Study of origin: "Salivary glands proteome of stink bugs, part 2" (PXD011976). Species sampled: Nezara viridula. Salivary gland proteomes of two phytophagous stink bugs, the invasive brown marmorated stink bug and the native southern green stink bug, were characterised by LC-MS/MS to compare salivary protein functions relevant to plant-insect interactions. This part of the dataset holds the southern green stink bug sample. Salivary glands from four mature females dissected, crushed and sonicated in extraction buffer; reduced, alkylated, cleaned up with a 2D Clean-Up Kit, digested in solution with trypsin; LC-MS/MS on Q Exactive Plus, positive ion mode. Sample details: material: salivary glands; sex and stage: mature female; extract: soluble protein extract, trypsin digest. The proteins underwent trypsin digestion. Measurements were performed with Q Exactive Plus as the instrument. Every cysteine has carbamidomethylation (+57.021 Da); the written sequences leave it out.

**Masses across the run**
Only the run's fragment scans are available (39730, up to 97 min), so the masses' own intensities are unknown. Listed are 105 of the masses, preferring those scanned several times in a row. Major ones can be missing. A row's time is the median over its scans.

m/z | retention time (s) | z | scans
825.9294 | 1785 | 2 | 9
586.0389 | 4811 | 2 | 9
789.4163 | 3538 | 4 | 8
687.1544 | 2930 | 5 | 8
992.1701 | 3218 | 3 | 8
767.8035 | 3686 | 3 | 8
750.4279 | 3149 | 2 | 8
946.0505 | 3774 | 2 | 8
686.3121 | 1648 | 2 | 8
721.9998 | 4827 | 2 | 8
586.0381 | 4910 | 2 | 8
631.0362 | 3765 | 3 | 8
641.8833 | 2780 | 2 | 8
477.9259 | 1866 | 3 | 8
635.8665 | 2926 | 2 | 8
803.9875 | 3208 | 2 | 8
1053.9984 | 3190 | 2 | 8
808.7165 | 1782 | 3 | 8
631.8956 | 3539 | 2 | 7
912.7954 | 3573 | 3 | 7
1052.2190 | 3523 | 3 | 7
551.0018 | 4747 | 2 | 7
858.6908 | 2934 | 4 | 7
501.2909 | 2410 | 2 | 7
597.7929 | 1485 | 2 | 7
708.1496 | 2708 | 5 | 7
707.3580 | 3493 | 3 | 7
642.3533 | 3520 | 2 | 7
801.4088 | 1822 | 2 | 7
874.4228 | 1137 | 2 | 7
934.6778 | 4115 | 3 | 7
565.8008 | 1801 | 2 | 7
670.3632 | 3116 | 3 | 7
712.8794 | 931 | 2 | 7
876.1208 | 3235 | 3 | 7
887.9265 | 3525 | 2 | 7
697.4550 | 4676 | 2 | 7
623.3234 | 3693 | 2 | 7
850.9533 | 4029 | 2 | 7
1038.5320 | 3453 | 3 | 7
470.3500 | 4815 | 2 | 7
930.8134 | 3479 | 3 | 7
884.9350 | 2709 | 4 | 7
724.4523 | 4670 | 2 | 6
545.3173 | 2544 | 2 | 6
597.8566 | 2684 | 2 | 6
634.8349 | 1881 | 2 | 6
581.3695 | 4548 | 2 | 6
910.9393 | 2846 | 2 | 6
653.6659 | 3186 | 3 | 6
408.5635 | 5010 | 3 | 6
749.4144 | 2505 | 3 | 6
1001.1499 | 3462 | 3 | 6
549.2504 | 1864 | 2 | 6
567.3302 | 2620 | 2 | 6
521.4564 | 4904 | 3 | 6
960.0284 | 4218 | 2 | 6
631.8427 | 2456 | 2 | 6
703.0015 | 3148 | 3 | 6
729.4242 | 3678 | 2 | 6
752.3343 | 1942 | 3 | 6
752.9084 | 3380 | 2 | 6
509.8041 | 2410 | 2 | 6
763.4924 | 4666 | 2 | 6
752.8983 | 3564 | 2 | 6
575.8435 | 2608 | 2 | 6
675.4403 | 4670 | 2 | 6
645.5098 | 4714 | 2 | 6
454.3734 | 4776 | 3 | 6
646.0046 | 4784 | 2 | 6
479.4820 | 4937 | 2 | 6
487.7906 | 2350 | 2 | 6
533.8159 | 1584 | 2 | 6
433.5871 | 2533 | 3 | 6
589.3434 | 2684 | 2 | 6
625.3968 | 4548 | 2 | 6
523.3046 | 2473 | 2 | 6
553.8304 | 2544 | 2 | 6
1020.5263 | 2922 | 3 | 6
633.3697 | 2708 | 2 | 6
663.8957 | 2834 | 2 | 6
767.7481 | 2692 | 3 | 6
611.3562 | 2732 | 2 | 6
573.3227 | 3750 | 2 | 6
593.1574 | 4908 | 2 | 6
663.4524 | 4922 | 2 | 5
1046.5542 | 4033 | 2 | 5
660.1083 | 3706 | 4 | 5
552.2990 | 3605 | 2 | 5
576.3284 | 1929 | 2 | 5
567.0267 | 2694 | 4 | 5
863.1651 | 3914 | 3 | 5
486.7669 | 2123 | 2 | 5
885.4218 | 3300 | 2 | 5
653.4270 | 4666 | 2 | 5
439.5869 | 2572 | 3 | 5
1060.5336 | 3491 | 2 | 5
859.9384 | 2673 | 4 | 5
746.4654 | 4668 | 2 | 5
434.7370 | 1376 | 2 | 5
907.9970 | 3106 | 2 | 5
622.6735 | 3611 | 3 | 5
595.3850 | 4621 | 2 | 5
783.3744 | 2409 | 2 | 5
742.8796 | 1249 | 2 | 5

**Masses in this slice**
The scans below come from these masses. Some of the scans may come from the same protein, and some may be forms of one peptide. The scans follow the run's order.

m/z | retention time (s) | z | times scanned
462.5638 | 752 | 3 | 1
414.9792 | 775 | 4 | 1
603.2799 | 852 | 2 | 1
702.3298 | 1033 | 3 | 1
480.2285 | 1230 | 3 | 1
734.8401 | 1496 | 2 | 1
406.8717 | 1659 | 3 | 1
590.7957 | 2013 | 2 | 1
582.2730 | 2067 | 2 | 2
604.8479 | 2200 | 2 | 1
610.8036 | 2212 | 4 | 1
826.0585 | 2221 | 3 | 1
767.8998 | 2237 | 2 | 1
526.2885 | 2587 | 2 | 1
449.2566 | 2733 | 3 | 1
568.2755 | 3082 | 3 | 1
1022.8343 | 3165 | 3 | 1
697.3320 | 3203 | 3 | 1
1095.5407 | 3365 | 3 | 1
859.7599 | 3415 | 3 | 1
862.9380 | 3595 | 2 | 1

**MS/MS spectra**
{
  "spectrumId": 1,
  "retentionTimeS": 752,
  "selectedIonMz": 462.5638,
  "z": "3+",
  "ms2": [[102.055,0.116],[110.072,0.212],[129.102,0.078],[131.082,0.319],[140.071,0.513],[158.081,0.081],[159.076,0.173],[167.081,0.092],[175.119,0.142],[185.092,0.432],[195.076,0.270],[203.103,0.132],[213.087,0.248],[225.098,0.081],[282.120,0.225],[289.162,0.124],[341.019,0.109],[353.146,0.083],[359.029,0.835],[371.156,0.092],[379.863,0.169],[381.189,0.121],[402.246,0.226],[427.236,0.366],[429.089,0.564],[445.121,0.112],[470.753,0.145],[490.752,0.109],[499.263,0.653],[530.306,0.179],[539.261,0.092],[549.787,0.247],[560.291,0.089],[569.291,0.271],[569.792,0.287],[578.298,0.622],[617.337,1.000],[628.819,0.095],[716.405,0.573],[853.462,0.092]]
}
Assigned peaks: 175.119 = y1 +R, 289.162 = y2 +N, 402.246 = y3 +L, 530.306 = y4 +Q, 617.337 = y5 +S, 716.405 = y6 +V, 853.462 = y7 +H, 427.236 = y7^2, 470.753 = y8^2 +S, 499.263 = y9^2 +G, 549.787 = y10^2 +T, 578.298 = y11^2 +G, 628.819 = y12^2 +T, 490.752 = y9-17^2, 569.291 = y11-18^2, 213.087 = b2-18, 371.156 = b4-18, 102.055 = a1, 203.103 = a2, 131.082 = int(TG-28), 159.076 = int(TG), 225.098 = int(SH), 282.120 = int(GSH), 381.189 = int(GSHV), 110.072 = imm(H), 569.792 = y11-18^2+i
Peptide: ETGTGSHVSQLNR
Reliability: confident, 99%
From: Sec16 Sec23-binding domain-containing protein (NEZAVI_LOCUS2726, A0A9P0EDF7)

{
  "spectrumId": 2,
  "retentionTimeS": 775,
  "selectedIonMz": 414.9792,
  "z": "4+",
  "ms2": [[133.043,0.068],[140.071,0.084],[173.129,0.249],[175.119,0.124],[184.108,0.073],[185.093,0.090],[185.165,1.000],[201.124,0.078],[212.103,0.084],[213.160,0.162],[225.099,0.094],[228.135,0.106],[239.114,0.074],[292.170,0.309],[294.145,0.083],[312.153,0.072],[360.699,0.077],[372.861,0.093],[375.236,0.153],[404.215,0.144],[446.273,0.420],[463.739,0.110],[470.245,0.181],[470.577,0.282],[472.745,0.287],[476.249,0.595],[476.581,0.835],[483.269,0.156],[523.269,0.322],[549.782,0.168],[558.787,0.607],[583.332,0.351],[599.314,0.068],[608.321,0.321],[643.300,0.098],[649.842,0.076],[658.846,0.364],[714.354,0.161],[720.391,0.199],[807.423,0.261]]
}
Assigned peaks: 175.119 = y1 +R, 375.236 = y3 +SL, 446.273 = y4 +A, 583.332 = y5 +H, 292.170 = y5^2, 720.391 = y6 +H, 360.699 = y6^2, 807.423 = y7 +S, 404.215 = y7^2, 472.745 = y8^2 +H, 523.269 = y9^2 +T, 558.787 = y10^2 +A, 372.861 = y10^3, 608.321 = y11^2 +V, 658.846 = y12^2 +T, 213.160 = b2 +LV, 463.739 = y8-18^2, 549.782 = y10-18^2, 599.314 = y11-18^2, 649.842 = y12-18^2, 185.165 = a2, 173.129 = int(TV-28), 201.124 = int(TV), 225.099 = int(HS), 228.135 = int(VQ), 239.114 = int(TH)
Peptide: LVQTVATHSHHASLR
Reliability: confident, 99%
From: MHD domain-containing protein (NEZAVI_LOCUS11327, A0A9P0HI96)

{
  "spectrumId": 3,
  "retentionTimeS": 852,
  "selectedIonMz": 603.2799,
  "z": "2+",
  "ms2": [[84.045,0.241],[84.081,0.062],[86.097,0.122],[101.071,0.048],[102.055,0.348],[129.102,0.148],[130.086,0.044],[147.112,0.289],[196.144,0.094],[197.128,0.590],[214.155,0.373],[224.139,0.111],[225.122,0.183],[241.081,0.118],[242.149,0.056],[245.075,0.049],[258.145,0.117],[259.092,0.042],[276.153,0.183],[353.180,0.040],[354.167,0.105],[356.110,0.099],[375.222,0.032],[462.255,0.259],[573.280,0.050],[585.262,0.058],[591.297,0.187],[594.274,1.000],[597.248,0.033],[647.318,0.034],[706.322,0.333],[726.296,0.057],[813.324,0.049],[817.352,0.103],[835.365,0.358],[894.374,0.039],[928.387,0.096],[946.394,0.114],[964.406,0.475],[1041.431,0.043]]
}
Assigned peaks: 147.112 = y1 +K, 276.153 = y2 +E, 375.222 = y3 +V, 462.255 = y4 +S, 591.297 = y5 +E, 706.322 = y6 +D, 835.365 = y7 +E, 964.406 = y8 +E, 242.149 = b2 +QL, 129.102 = y1-18, 130.086 = y1-17, 258.145 = y2-18, 817.352 = y7-18, 946.394 = y8-18, 224.139 = b2-18, 225.122 = b2-17, 353.180 = b3-18, 354.167 = b3-17, 597.248 = b5-18, 726.296 = b6-18, 813.324 = b7-18, 1041.431 = b9-18, 101.071 = a1, 214.155 = a2, 594.274 = prec-18^2, 241.081 = int(EE-18), 245.075 = int(ED), 259.092 = int(EE), 84.045 = imm(E-18), 84.081 = imm(K-17), 86.097 = imm(L/I), 102.055 = imm(E)
Peptide: QLEEDESVEK
Reliability: confident, 99%
From: CAP-Gly domain-containing protein (NEZAVI_LOCUS15131, A0A9P0MYT1)

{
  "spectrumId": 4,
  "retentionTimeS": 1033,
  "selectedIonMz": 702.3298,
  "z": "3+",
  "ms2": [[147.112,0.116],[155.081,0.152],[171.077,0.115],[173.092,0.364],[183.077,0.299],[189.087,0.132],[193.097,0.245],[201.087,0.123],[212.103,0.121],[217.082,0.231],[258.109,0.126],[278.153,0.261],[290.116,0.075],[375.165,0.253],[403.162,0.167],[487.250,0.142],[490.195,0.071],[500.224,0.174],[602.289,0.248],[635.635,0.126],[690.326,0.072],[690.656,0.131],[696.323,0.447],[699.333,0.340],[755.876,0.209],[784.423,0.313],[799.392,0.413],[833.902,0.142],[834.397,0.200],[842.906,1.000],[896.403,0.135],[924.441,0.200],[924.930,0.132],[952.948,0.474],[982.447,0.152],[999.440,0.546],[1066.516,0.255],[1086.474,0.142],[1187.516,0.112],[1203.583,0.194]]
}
Assigned peaks: 147.112 = y1 +K, 278.153 = y2 +M, 1066.516 = y10, 1203.583 = y11 +H, 602.289 = y11^2, 699.333 = y13^2 +GH, 755.876 = y14^2 +L, 799.392 = y15^2 +S, 842.906 = y16^2 +S, 924.441 = y17^2 +Y, 952.948 = y18^2 +G, 635.635 = y18^3, 201.087 = b2 +EA, 258.109 = b3 +G, 690.326 = y13-18^2, 833.902 = y16-18^2, 834.397 = y16-17^2, 183.077 = b2-18, 403.162 = b4-18, 490.195 = b5-18, 173.092 = a2, 696.323 = prec-18^3, 171.077 = int(TS-18), 189.087 = int(TS)
Peptide: EAGYSSLGHHGNTTQTSVMK
Reliability: confident, 99%
From: Sec16 Sec23-binding domain-containing protein (NEZAVI_LOCUS2726, A0A9P0EDF7)

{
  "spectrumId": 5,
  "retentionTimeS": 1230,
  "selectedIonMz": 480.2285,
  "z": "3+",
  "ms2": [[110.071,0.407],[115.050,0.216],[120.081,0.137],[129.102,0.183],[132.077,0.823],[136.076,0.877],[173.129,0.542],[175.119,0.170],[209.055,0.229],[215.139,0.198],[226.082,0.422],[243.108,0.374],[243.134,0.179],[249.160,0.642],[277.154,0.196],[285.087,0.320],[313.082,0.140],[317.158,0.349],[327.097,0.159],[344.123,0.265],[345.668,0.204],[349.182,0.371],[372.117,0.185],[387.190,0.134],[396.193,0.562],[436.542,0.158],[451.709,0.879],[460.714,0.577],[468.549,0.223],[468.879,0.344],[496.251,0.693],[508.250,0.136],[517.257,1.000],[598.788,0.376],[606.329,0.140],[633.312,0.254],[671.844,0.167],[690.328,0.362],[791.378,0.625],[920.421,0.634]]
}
Assigned peaks: 175.119 = y1 +R, 349.182 = y3 +SS, 496.251 = y4 +F, 633.312 = y5 +H, 317.158 = y5^2, 690.328 = y6 +G, 345.668 = y6^2, 791.378 = y7 +T, 396.193 = y7^2, 920.421 = y8 +E, 460.714 = y8^2, 517.257 = y9^2 +L, 598.788 = y10^2 +Y, 243.108 = b2 +NQ, 387.190 = y7-18^2, 451.709 = y8-18^2, 508.250 = y9-18^2, 226.082 = b2-17, 215.139 = int(LE-28), 243.134 = int(LE), 249.160 = int(YL-28), 277.154 = int(YL), 110.071 = imm(H), 120.081 = imm(F), 136.076 = imm(Y)
Peptide: NQYLETGHFSSR
Reliability: confident, 99%
From: Sec16 Sec23-binding domain-containing protein (NEZAVI_LOCUS2726, A0A9P0EDF7)

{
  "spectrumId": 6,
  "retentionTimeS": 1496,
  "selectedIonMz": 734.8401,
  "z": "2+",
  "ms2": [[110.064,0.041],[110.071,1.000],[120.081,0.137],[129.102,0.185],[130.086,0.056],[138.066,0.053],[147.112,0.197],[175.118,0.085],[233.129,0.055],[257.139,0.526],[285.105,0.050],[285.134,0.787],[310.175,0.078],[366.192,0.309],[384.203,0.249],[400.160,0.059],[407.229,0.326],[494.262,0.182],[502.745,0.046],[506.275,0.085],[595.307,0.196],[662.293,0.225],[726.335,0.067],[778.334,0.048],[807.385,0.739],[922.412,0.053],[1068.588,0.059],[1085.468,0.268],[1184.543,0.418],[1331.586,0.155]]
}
Assigned peaks: 147.112 = y1 +K, 310.175 = y2 +Y, 407.229 = y3 +P, 494.262 = y4 +S, 595.307 = y5 +T, 807.385 = y7 +PD, 922.412 = y8 +D, 1085.468 = y9 +Y, 1184.543 = y10 +V, 285.134 = b2 +HF, 384.203 = b3 +V, 662.293 = b5 +YD, 129.102 = y1-18, 130.086 = y1-17, 366.192 = b3-18, 257.139 = a2, 110.071 = imm(H), 120.081 = imm(F)
Peptide: HFVYDPDTSPYK
Reliability: confident, 99%
From: Aminopeptidase (NEZAVI_LOCUS9991, A0A9P0HF19)

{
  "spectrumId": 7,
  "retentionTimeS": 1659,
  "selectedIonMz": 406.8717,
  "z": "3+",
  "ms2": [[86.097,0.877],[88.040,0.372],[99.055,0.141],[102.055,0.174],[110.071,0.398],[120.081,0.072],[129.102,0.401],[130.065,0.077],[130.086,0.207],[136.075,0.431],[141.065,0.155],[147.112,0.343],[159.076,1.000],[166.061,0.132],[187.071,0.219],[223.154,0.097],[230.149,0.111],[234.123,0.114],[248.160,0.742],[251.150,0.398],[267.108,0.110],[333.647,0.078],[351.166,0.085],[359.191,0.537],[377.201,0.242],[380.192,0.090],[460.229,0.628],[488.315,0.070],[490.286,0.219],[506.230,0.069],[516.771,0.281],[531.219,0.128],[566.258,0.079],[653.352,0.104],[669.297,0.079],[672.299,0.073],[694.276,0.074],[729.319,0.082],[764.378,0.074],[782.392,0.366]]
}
Assigned peaks: 147.112 = y1 +K, 248.160 = y2 +T, 377.201 = y3 +E, 490.286 = y4 +L, 653.352 = y5 +Y, 782.392 = y6 +E, 460.229 = y7^2 +H, 516.771 = y8^2 +L, 187.071 = b2 +DA, 566.258 = b5 +LHE, 729.319 = b6 +Y, 129.102 = y1-18, 130.086 = y1-17, 230.149 = y2-18, 359.191 = y3-18, 764.378 = y6-18, 88.040 = a1, 159.076 = a2, 223.154 = int(LH-28), 251.150 = int(LH), 267.108 = int(HE), 380.192 = int(LHE), 86.097 = imm(L/I), 102.055 = imm(E), 110.071 = imm(H), 136.075 = imm(Y)
Peptide: DALHEYLETK
Reliability: confident, 99%
From: Aldehyde dehydrogenase domain-containing protein (NEZAVI_LOCUS10015, A0A9P0HFF3)

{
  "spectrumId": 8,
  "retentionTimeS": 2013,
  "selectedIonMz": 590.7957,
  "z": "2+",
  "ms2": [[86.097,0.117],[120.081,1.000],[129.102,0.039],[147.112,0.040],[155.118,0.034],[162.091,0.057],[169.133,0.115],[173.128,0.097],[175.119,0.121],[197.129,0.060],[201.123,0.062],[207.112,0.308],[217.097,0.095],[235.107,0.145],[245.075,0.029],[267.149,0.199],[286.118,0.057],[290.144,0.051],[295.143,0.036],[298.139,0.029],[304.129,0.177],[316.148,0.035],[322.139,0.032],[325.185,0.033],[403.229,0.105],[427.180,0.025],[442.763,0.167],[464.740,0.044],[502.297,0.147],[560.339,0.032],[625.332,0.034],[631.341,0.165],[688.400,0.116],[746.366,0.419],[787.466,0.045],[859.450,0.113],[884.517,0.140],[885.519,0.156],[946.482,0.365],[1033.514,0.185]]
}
Assigned peaks: 175.119 = y1 +R, 290.144 = y2 +D, 403.229 = y3 +I, 502.297 = y4 +V, 631.341 = y5 +E, 746.366 = y6 +D, 859.450 = y7 +L, 946.482 = y8 +S, 1033.514 = y9 +S, 235.107 = b2 +FS, 322.139 = b3 +S, 464.740 = y8-18^2, 217.097 = b2-18, 304.129 = b3-18, 207.112 = a2, 173.128 = int(SL-28), 201.123 = int(SL), 245.075 = int(DE), 298.139 = int(SLD-18), 316.148 = int(SLD), 86.097 = imm(L/I), 120.081 = imm(F)
Peptide: FSSLDEVIDR
Reliability: confident, 99%
From: Aldehyde dehydrogenase domain-containing protein (NEZAVI_LOCUS10015, A0A9P0HFF3)
Likely interfering peptide: FFPVQTQALK [z=2] - 147.112 = y1, 295.143 = b2, 560.339 = y5, 688.400 = y6, 787.466 = y7, 884.517 = y8

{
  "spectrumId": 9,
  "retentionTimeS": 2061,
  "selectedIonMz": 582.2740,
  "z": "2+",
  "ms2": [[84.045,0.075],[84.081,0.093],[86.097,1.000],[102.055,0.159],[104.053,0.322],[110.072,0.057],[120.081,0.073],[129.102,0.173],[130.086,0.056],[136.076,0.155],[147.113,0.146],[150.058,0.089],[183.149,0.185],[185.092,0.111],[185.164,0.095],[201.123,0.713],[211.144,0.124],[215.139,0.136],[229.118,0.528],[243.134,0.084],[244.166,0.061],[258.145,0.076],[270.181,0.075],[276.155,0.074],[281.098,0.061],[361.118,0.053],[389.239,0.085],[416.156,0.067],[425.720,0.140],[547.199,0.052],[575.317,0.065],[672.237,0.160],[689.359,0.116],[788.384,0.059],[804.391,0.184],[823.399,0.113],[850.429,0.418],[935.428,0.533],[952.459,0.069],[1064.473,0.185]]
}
Assigned peaks: 147.113 = y1 +K, 276.155 = y2 +E, 389.239 = y3 +L, 575.317 = y4 +W, 689.359 = y5 +N, 804.391 = y6 +D, 935.428 = y7 +M, 1064.473 = y8 +E, 229.118 = b2 +VE, 129.102 = y1-18, 130.086 = y1-17, 258.145 = y2-18, 201.123 = a2, 215.139 = int(LE-28), 243.134 = int(LE), 361.118 = int(MDN), 416.156 = int(DNW), 547.199 = int(MDNW), 84.045 = imm(E-18), 84.081 = imm(K-17), 86.097 = imm(L/I), 102.055 = imm(E), 104.053 = imm(M)
Peptide: VEMDNWLEK
Reliability: confident, 99%
From: Sec16 Sec23-binding domain-containing protein (NEZAVI_LOCUS2726, A0A9P0EDF7)

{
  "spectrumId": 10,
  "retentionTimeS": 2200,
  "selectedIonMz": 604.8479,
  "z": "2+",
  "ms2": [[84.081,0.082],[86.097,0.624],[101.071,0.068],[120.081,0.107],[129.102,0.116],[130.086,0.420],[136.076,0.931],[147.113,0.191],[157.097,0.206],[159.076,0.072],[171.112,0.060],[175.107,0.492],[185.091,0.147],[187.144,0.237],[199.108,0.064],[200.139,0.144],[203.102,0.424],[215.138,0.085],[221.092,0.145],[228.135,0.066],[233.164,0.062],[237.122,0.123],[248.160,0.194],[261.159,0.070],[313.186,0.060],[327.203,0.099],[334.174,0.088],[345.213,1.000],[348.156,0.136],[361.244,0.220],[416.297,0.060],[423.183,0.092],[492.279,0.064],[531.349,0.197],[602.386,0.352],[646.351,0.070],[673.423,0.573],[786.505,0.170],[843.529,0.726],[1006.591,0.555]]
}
Assigned peaks: 147.113 = y1 +K, 248.160 = y2 +T, 361.244 = y3 +L, 531.349 = y5 +GI, 602.386 = y6 +A, 673.423 = y7 +A, 786.505 = y8 +L, 843.529 = y9 +G, 1006.591 = y10 +Y, 203.102 = b2 +TT, 423.183 = b4 +YG, 129.102 = y1-18, 130.086 = y1-17, 185.091 = b2-18, 348.156 = b3-18, 175.107 = a2, 171.112 = int(GL), 187.144 = int(LT-28), 215.138 = int(LT), 221.092 = int(YG), 313.186 = int(GLAA), 334.174 = int(YGL), 84.081 = imm(K-17), 86.097 = imm(L/I), 136.076 = imm(Y)
Peptide: TTYGLAAGILTK
Reliability: confident, 99%
From: Aldehyde dehydrogenase domain-containing protein (NEZAVI_LOCUS10015, A0A9P0HFF3)

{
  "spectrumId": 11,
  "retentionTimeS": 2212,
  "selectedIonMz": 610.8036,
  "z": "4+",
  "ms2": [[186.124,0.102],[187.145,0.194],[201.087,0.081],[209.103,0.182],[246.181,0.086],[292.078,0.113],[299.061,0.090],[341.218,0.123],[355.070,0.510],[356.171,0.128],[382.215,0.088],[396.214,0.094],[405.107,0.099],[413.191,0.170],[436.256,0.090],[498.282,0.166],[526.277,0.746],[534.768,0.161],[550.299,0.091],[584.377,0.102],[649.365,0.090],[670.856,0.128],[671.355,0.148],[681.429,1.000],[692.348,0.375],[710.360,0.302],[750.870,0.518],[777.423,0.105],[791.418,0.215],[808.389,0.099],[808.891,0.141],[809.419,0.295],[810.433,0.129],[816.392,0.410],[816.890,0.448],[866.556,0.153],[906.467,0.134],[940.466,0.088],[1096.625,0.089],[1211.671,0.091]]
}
Assigned peaks: 246.181 = y2 +VK, 584.377 = y5 +PIQ, 681.429 = y6 +P, 341.218 = y6^2, 1096.625 = y10, 1211.671 = y11 +D, 670.856 = y12^2 +E, 750.870 = y13^2 +C, 816.392 = y14^2 +M, 209.103 = b2 +AH, 356.171 = b3 +F, 413.191 = b4 +G, 526.277 = b5 +L, 710.360 = b7 +PS, 940.466 = b9 +VM, 692.348 = b7-18, 791.418 = b8-18, 396.214 = b8-18^2, 498.282 = a5, 186.124 = int(GK), 292.078 = int(MC), 405.107 = int(CED), 436.256 = int(PPIQ), 671.355 = y12^2+i, 816.890 = y14^2+i
Peptide: AHFGLPSVMCEDTEGKPPIQVK
Reliability: confident, 99%
From: MHD domain-containing protein (NEZAVI_LOCUS11327, A0A9P0HI96)

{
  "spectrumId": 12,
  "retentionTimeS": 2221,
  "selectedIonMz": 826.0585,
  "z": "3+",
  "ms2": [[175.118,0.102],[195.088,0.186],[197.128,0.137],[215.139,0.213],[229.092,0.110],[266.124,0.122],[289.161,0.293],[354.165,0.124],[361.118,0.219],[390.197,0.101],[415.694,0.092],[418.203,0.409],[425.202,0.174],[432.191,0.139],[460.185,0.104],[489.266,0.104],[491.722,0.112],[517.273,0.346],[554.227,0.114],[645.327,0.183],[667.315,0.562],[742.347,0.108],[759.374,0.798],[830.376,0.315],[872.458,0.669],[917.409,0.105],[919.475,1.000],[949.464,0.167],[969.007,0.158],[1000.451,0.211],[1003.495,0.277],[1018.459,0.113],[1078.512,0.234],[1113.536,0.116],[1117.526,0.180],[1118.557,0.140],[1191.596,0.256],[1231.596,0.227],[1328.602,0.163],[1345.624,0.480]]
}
Assigned peaks: 175.118 = y1 +R, 289.161 = y2 +N, 418.203 = y3 +E, 517.273 = y4 +V, 645.327 = y5 +Q, 759.374 = y6 +N, 872.458 = y7 +L, 1003.495 = y8 +M, 1345.624 = y11 +NNN, 195.088 = b2 +GH, 266.124 = b3 +A, 554.227 = b6 +SSN, 667.315 = b7 +L, 830.376 = b8 +Y, 415.694 = b8^2, 917.409 = b9 +S, 1018.459 = b10 +T, 742.347 = y6-17, 1328.602 = y11-17, 1000.451 = b10-18, 1113.536 = b11-18, 197.128 = int(TI-18), 215.139 = int(TI), 229.092 = int(NN)
Peptide: GHASSNLYSTINNNMLNQVENR
Reliability: confident, 99%
From: Sec16 Sec23-binding domain-containing protein (NEZAVI_LOCUS2726, A0A9P0EDF7)
Likely interfering peptide: MDNVLESEMIVDQK [z=2] - 361.118 = b3, 390.197 = y3, 460.185 = b4, 489.266 = y4, 949.464 = y8, 1078.512 = y9, 1191.596 = y10

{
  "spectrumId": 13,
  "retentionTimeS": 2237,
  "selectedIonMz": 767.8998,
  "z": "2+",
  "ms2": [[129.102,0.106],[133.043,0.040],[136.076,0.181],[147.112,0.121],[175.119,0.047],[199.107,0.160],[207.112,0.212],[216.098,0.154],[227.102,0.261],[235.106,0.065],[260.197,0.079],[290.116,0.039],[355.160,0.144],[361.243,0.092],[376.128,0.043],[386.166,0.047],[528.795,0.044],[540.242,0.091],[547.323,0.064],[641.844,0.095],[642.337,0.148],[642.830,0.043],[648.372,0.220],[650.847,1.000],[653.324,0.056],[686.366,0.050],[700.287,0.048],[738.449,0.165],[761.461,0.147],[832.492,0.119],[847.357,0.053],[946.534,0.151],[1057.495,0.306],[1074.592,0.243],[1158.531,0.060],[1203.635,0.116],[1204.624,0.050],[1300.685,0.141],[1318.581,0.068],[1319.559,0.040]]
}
Assigned peaks: 147.112 = y1 +K, 260.197 = y2 +I, 361.243 = y3 +T, 547.323 = y4 +W, 648.372 = y5 +T, 761.461 = y6 +I, 832.492 = y7 +A, 946.534 = y8 +N, 1074.592 = y9 +Q, 1203.635 = y10 +E, 1300.685 = y11 +P, 650.847 = y11^2, 686.366 = y12^2 +A, 235.106 = b2 +YA, 129.102 = y1-18, 528.795 = y9-18^2, 641.844 = y11-18^2, 642.337 = y11-17^2, 207.112 = a2, 199.107 = int(PE-28), 227.102 = int(PE), 355.160 = int(PEQ), 540.242 = int(PEQNA), 653.324 = int(PEQNAI), 136.076 = imm(Y)
Peptide: YAPEQNAITWTIK
Reliability: confident, 99%
From: MHD domain-containing protein (NEZAVI_LOCUS11327, A0A9P0HI96)

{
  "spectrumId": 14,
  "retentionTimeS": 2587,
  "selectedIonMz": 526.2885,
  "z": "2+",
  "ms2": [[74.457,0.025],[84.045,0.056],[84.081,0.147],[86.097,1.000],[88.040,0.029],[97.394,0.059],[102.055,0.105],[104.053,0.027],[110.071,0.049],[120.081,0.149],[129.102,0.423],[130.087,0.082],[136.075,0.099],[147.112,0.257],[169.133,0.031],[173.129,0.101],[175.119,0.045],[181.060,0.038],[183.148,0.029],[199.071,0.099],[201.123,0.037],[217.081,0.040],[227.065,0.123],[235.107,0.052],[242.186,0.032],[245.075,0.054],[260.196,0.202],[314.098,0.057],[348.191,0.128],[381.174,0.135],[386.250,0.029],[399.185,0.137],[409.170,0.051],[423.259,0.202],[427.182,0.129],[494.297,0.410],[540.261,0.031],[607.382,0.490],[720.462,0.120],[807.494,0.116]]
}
Assigned peaks: 147.112 = y1 +K, 260.196 = y2 +L, 423.259 = y3 +Y, 494.297 = y4 +A, 607.382 = y5 +L, 720.462 = y6 +L, 807.494 = y7 +S, 245.075 = b2 +ED, 129.102 = y1-18, 130.087 = y1-17, 242.186 = y2-18, 227.065 = b2-18, 314.098 = b3-18, 427.182 = b4-18, 540.261 = b5-18, 102.055 = a1, 217.081 = a2, 173.129 = int(SL-28), 201.123 = int(SL), 235.107 = int(AY), 348.191 = int(LAY), 84.045 = imm(E-18), 84.081 = imm(K-17), 86.097 = imm(L/I), 88.040 = imm(D), 136.075 = imm(Y)
Peptide: EDSLLAYLK
Reliability: confident, 99%
From: CAP-Gly domain-containing protein (NEZAVI_LOCUS15131, A0A9P0MYT1)

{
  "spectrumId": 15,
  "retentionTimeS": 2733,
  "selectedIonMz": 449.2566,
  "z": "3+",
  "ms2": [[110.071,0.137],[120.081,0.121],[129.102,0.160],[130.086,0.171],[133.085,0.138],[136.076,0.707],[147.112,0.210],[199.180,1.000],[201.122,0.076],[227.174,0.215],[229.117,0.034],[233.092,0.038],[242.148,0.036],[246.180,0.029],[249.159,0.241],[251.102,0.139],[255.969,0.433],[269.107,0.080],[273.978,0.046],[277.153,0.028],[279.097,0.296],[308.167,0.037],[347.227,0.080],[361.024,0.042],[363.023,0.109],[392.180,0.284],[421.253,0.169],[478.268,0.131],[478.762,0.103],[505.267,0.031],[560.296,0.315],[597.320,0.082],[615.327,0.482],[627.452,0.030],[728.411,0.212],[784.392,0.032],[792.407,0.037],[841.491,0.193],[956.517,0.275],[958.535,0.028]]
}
Assigned peaks: 147.112 = y1 +K, 246.180 = y2 +V, 347.227 = y3 +T, 478.268 = y4 +M, 615.327 = y5 +H, 308.167 = y5^2, 728.411 = y6 +I, 841.491 = y7 +L, 421.253 = y7^2, 956.517 = y8 +D, 478.762 = y8^2, 560.296 = y9^2 +Y, 227.174 = b2 +LL, 505.267 = b4 +YD, 129.102 = y1-18, 130.086 = y1-17, 597.320 = y5-18, 199.180 = a2, 201.122 = int(TV), 229.117 = int(DL), 249.159 = int(LY-28), 251.102 = int(YD-28), 269.107 = int(HM), 277.153 = int(LY), 279.097 = int(YD), 392.180 = int(LYD), 110.071 = imm(H), 136.076 = imm(Y)
Peptide: LLYDLIHMTVK
Reliability: confident, 99%
From: Sec16 Sec23-binding domain-containing protein (NEZAVI_LOCUS2726, A0A9P0EDF7)

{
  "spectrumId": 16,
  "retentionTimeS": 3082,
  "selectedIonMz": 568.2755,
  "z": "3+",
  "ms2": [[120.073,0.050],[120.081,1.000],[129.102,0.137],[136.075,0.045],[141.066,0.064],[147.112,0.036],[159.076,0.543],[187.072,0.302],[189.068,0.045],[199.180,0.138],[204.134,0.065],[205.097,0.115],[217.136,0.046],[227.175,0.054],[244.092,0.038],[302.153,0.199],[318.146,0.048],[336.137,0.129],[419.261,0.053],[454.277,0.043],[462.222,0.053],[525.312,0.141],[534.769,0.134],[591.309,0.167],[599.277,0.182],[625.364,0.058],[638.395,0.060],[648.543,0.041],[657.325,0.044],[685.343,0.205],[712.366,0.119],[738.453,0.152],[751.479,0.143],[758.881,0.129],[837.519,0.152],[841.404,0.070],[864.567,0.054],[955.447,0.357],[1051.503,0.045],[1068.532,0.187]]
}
Assigned peaks: 147.112 = y1 +K, 204.134 = y2 +G, 462.222 = y4 +EE, 599.277 = y5 +H, 712.366 = y6 +L, 841.404 = y7 +E, 955.447 = y8 +N, 1068.532 = y9 +L, 534.769 = y9^2, 591.309 = y10^2 +L, 685.343 = y12^2 +GM, 758.881 = y13^2 +F, 187.072 = b2 +DA, 129.102 = y1-18, 1051.503 = y9-17, 159.076 = a2, 189.068 = int(GM), 199.180 = int(LL-28), 205.097 = int(FG), 227.175 = int(LL), 244.092 = int(NE), 302.153 = int(GML), 336.137 = int(FGM), 120.081 = imm(F)
Peptide: DAFGMLLNELHEEGK
Reliability: confident, 99%
From: Uncharacterized protein (NEZAVI_LOCUS8635, A0A9P0HC82)
Likely interfering peptide: ASLKPGAIVILLAGLHK [z=3] - 454.277 = y4, 525.312 = y5, 625.364 = b7, 638.395 = y6, 738.453 = b8, 751.479 = y7, 837.519 = b9, 864.567 = y8

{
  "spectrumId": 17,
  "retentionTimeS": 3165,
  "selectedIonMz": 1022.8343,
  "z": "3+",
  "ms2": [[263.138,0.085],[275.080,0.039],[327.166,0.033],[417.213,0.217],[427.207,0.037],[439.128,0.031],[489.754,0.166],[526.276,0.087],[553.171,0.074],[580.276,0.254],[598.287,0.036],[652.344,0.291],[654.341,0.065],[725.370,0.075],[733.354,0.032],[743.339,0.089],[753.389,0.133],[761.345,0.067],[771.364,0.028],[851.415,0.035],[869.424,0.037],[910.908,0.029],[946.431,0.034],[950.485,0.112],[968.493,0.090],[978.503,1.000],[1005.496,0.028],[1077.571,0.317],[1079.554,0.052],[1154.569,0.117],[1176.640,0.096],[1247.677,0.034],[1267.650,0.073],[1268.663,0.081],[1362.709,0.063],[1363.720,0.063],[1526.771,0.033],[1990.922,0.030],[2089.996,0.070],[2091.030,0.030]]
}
Assigned peaks: 652.344 = y6, 753.389 = y7 +T, 978.503 = y9 +PQ, 489.754 = y9^2, 1077.571 = y10 +V, 1176.640 = y11 +V, 1247.677 = y12 +A, 1362.709 = y13 +D, 427.207 = b4, 526.276 = b5 +V, 654.341 = b6 +Q, 725.370 = b7 +A, 869.424 = b9 +GS, 968.493 = b10 +V, 1154.569 = b11 +W, 1267.650 = b12 +I, 771.364 = b14^2 +NC, 851.415 = b9-18, 950.485 = b10-18, 275.080 = int(NC), 327.166 = int(PQT), 439.128 = int(CYD), 553.171 = int(NCYD), 1268.663 = b12+i, 1363.720 = y13+i
Peptide: FAHAVQAGSVWINCYDAVVPQTPFGGFK
Reliability: confident, 99%
From: Aldehyde dehydrogenase domain-containing protein (NEZAVI_LOCUS10015, A0A9P0HFF3)

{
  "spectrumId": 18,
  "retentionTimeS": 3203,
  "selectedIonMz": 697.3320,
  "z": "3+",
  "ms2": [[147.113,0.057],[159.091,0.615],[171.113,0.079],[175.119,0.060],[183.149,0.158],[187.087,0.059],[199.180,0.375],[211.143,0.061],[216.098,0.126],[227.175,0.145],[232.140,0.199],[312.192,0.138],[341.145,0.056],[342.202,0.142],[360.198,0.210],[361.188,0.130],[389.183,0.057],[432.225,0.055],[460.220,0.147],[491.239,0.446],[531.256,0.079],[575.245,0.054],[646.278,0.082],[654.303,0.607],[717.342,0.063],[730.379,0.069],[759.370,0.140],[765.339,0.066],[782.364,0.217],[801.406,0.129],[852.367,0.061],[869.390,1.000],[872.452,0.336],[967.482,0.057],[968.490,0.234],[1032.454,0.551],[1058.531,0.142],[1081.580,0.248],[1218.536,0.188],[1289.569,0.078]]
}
Assigned peaks: 175.119 = y1 +R, 232.140 = y2 +G, 360.198 = y3 +Q, 491.239 = y4 +M, 654.303 = y5 +Y, 782.364 = y6 +Q, 869.390 = y7 +S, 1032.454 = y8 +Y, 1218.536 = y9 +W, 1289.569 = y10 +A, 227.175 = b2 +LL, 342.202 = b3 +D, 730.379 = b7, 801.406 = b8 +A, 872.452 = b9 +A, 1058.531 = b10 +W, 765.339 = y6-17, 852.367 = y7-17, 199.180 = a2, 216.098 = int(SQ), 341.145 = int(DPAG), 389.183 = int(PAGY), 460.220 = int(PAGYA), 531.256 = int(PAGYAA), 159.091 = imm(W)
Peptide: LLDPAGYAAWYSQYMQGR
Reliability: confident, 99%
From: Sec16 Sec23-binding domain-containing protein (NEZAVI_LOCUS2726, A0A9P0EDF7)

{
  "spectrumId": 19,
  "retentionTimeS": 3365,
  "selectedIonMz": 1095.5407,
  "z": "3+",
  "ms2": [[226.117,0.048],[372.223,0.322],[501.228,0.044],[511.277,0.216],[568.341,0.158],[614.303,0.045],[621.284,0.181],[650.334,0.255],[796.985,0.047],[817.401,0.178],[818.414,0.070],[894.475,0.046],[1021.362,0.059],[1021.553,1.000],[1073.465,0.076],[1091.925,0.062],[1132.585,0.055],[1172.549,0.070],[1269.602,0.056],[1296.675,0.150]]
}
Assigned peaks: 372.223 = y3 +PQK, 568.341 = y5 +PV, 1021.553 = y9, 511.277 = y9^2, 1296.675 = y11 +FQ, 621.284 = b5, 817.401 = b7 +PV, 1132.585 = y10-17, 226.117 = int(QP), 650.334 = int(PPQMPV)
Peptide: TLYNEPVPMINTMEQQVFQPPQMPVPQK
Reliability: tentative, 60%
Runners-up: other, tentative, 40%
From: Sec16 Sec23-binding domain-containing protein (NEZAVI_LOCUS2726, A0A9P0EDF7), if the peptide is right

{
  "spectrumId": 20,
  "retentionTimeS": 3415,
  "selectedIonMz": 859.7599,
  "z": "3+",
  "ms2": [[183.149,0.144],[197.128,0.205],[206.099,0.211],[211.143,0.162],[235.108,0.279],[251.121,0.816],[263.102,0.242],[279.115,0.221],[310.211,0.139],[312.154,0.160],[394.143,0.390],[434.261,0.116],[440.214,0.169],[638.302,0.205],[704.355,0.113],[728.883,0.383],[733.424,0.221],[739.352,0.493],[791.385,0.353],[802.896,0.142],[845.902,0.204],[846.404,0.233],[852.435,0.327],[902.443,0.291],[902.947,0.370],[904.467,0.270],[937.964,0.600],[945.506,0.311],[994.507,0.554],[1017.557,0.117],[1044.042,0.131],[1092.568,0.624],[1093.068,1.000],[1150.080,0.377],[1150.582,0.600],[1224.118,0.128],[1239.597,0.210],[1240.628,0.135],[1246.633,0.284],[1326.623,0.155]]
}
Assigned peaks: 434.261 = y4, 733.424 = y6 +WL, 945.506 = y8 +PD, 845.902 = y15^2, 902.443 = y16^2 +L, 937.964 = y17^2 +A, 994.507 = y18^2 +L, 1044.042 = y19^2 +V, 1092.568 = y20^2 +P, 1150.080 = y21^2 +D, 279.115 = b2 +MF, 394.143 = b3 +D, 251.121 = a2, 197.128 = int(PV), 310.211 = int(PVL), 312.154 = int(DPV), 846.404 = y15^2+i, 902.947 = y16^2+i, 1093.068 = y20^2+i, 1150.582 = y21^2+i
Peptide: MFDPVLALSGNTDRDPDWLSSLK
Reliability: confident, 99%
From: Sec16 Sec23-binding domain-containing protein (NEZAVI_LOCUS2726, A0A9P0EDF7)
Likely interfering peptide: DFPINDLLSATELDR [z=2] - 263.102 = b2, 704.355 = y6, 791.385 = y7, 904.467 = y8, 1017.557 = y9, 1246.633 = y11

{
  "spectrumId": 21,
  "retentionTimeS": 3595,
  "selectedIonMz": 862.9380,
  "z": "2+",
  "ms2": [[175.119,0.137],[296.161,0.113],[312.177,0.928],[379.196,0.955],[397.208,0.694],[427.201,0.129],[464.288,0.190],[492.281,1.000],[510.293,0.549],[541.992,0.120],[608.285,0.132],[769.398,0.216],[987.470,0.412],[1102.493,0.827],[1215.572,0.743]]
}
Assigned peaks: 175.119 = y1 +R, 312.177 = y2 +H, 427.201 = y3 +D, 769.398 = y6 +TQI, 987.470 = y8 +SM, 1102.493 = y9 +D, 1215.572 = y10 +L, 608.285 = y10^2, 296.161 = b3 +[Gln->pyro-Glu]-QLA, 397.208 = b4 +T, 510.293 = b5 +I, 379.196 = b4-18, 492.281 = b5-18
Peptide: [Gln->pyro-Glu]-QLATILDSMTQIDHR
Reliability: confident, 99%
From: Uncharacterized protein (NEZAVI_LOCUS8635, A0A9P0HC82)

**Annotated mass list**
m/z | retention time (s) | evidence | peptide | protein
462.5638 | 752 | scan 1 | ETGTGSHVSQLNR | Sec16 Sec23-binding domain-containing protein (A0A9P0EDF7)
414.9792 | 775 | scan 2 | LVQTVATHSHHASLR | MHD domain-containing protein (A0A9P0HI96)
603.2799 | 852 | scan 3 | QLEEDESVEK | CAP-Gly domain-containing protein (A0A9P0MYT1)
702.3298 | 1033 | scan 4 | EAGYSSLGHHGNTTQTSVMK | Sec16 Sec23-binding domain-containing protein (A0A9P0EDF7)
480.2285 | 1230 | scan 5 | NQYLETGHFSSR | Sec16 Sec23-binding domain-containing protein (A0A9P0EDF7)
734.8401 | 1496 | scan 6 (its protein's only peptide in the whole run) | HFVYDPDTSPYK | Aminopeptidase (A0A9P0HF19) (rests on one peptide)
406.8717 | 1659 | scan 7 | DALHEYLETK | Aldehyde dehydrogenase domain-containing protein (A0A9P0HFF3)
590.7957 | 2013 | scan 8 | FSSLDEVIDR | Aldehyde dehydrogenase domain-containing protein (A0A9P0HFF3)
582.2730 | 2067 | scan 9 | VEMDNWLEK | Sec16 Sec23-binding domain-containing protein (A0A9P0EDF7)
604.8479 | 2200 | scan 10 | TTYGLAAGILTK | Aldehyde dehydrogenase domain-containing protein (A0A9P0HFF3)
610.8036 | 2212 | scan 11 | AHFGLPSVMCEDTEGKPPIQVK | MHD domain-containing protein (A0A9P0HI96)
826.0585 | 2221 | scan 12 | GHASSNLYSTINNNMLNQVENR | Sec16 Sec23-binding domain-containing protein (A0A9P0EDF7)
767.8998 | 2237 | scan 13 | YAPEQNAITWTIK | MHD domain-containing protein (A0A9P0HI96)
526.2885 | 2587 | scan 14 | EDSLLAYLK | CAP-Gly domain-containing protein (A0A9P0MYT1)
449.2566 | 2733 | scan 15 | LLYDLIHMTVK | Sec16 Sec23-binding domain-containing protein (A0A9P0EDF7)
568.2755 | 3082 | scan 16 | DAFGMLLNELHEEGK | Uncharacterized protein (A0A9P0HC82)
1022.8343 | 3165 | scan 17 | FAHAVQAGSVWINCYDAVVPQTPFGGFK | Aldehyde dehydrogenase domain-containing protein (A0A9P0HFF3)
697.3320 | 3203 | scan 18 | LLDPAGYAAWYSQYMQGR | Sec16 Sec23-binding domain-containing protein (A0A9P0EDF7)
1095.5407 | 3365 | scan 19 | TLYNEPVPMINTMEQQVFQPPQMPVPQK (uncertain) | Sec16 Sec23-binding domain-containing protein (A0A9P0EDF7), if the peptide is right
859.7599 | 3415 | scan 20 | MFDPVLALSGNTDRDPDWLSSLK | Sec16 Sec23-binding domain-containing protein (A0A9P0EDF7)
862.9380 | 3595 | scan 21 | [Gln->pyro-Glu]-QLATILDSMTQIDHR | Uncharacterized protein (A0A9P0HC82)

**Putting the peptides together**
- Scans 1, 4, 5, 9, 12, 15, 18 and 20: 8 peptides of Sec16 Sec23-binding domain-containing protein (NEZAVI_LOCUS2726, A0A9P0EDF7). These scans cover residues 34-46, 71-92, 205-224, 368-379, 416-424, 694-711, 847-857 and 1139-1161 of its 1509 residues. Scan 19 may belong here too.
- Scans 2, 11 and 13: 3 peptides of MHD domain-containing protein (NEZAVI_LOCUS11327, A0A9P0HI96). These scans cover residues 128-140, 152-173 and 189-203 of its 422 residues.
- Scans 3 and 14: 2 peptides of CAP-Gly domain-containing protein (NEZAVI_LOCUS15131, A0A9P0MYT1). These scans cover residues 97-106 and 118-126 of its 245 residues.
- Scans 7, 8, 10 and 17: 4 peptides of Aldehyde dehydrogenase domain-containing protein (NEZAVI_LOCUS10015, A0A9P0HFF3). These scans cover residues 399-408, 412-423, 431-458 and 469-478 of its 489 residues.
- Scans 16 and 21: 2 peptides of Uncharacterized protein (NEZAVI_LOCUS8635, A0A9P0HC82). These scans cover residues 420-434 and 499-513 of its 820 residues.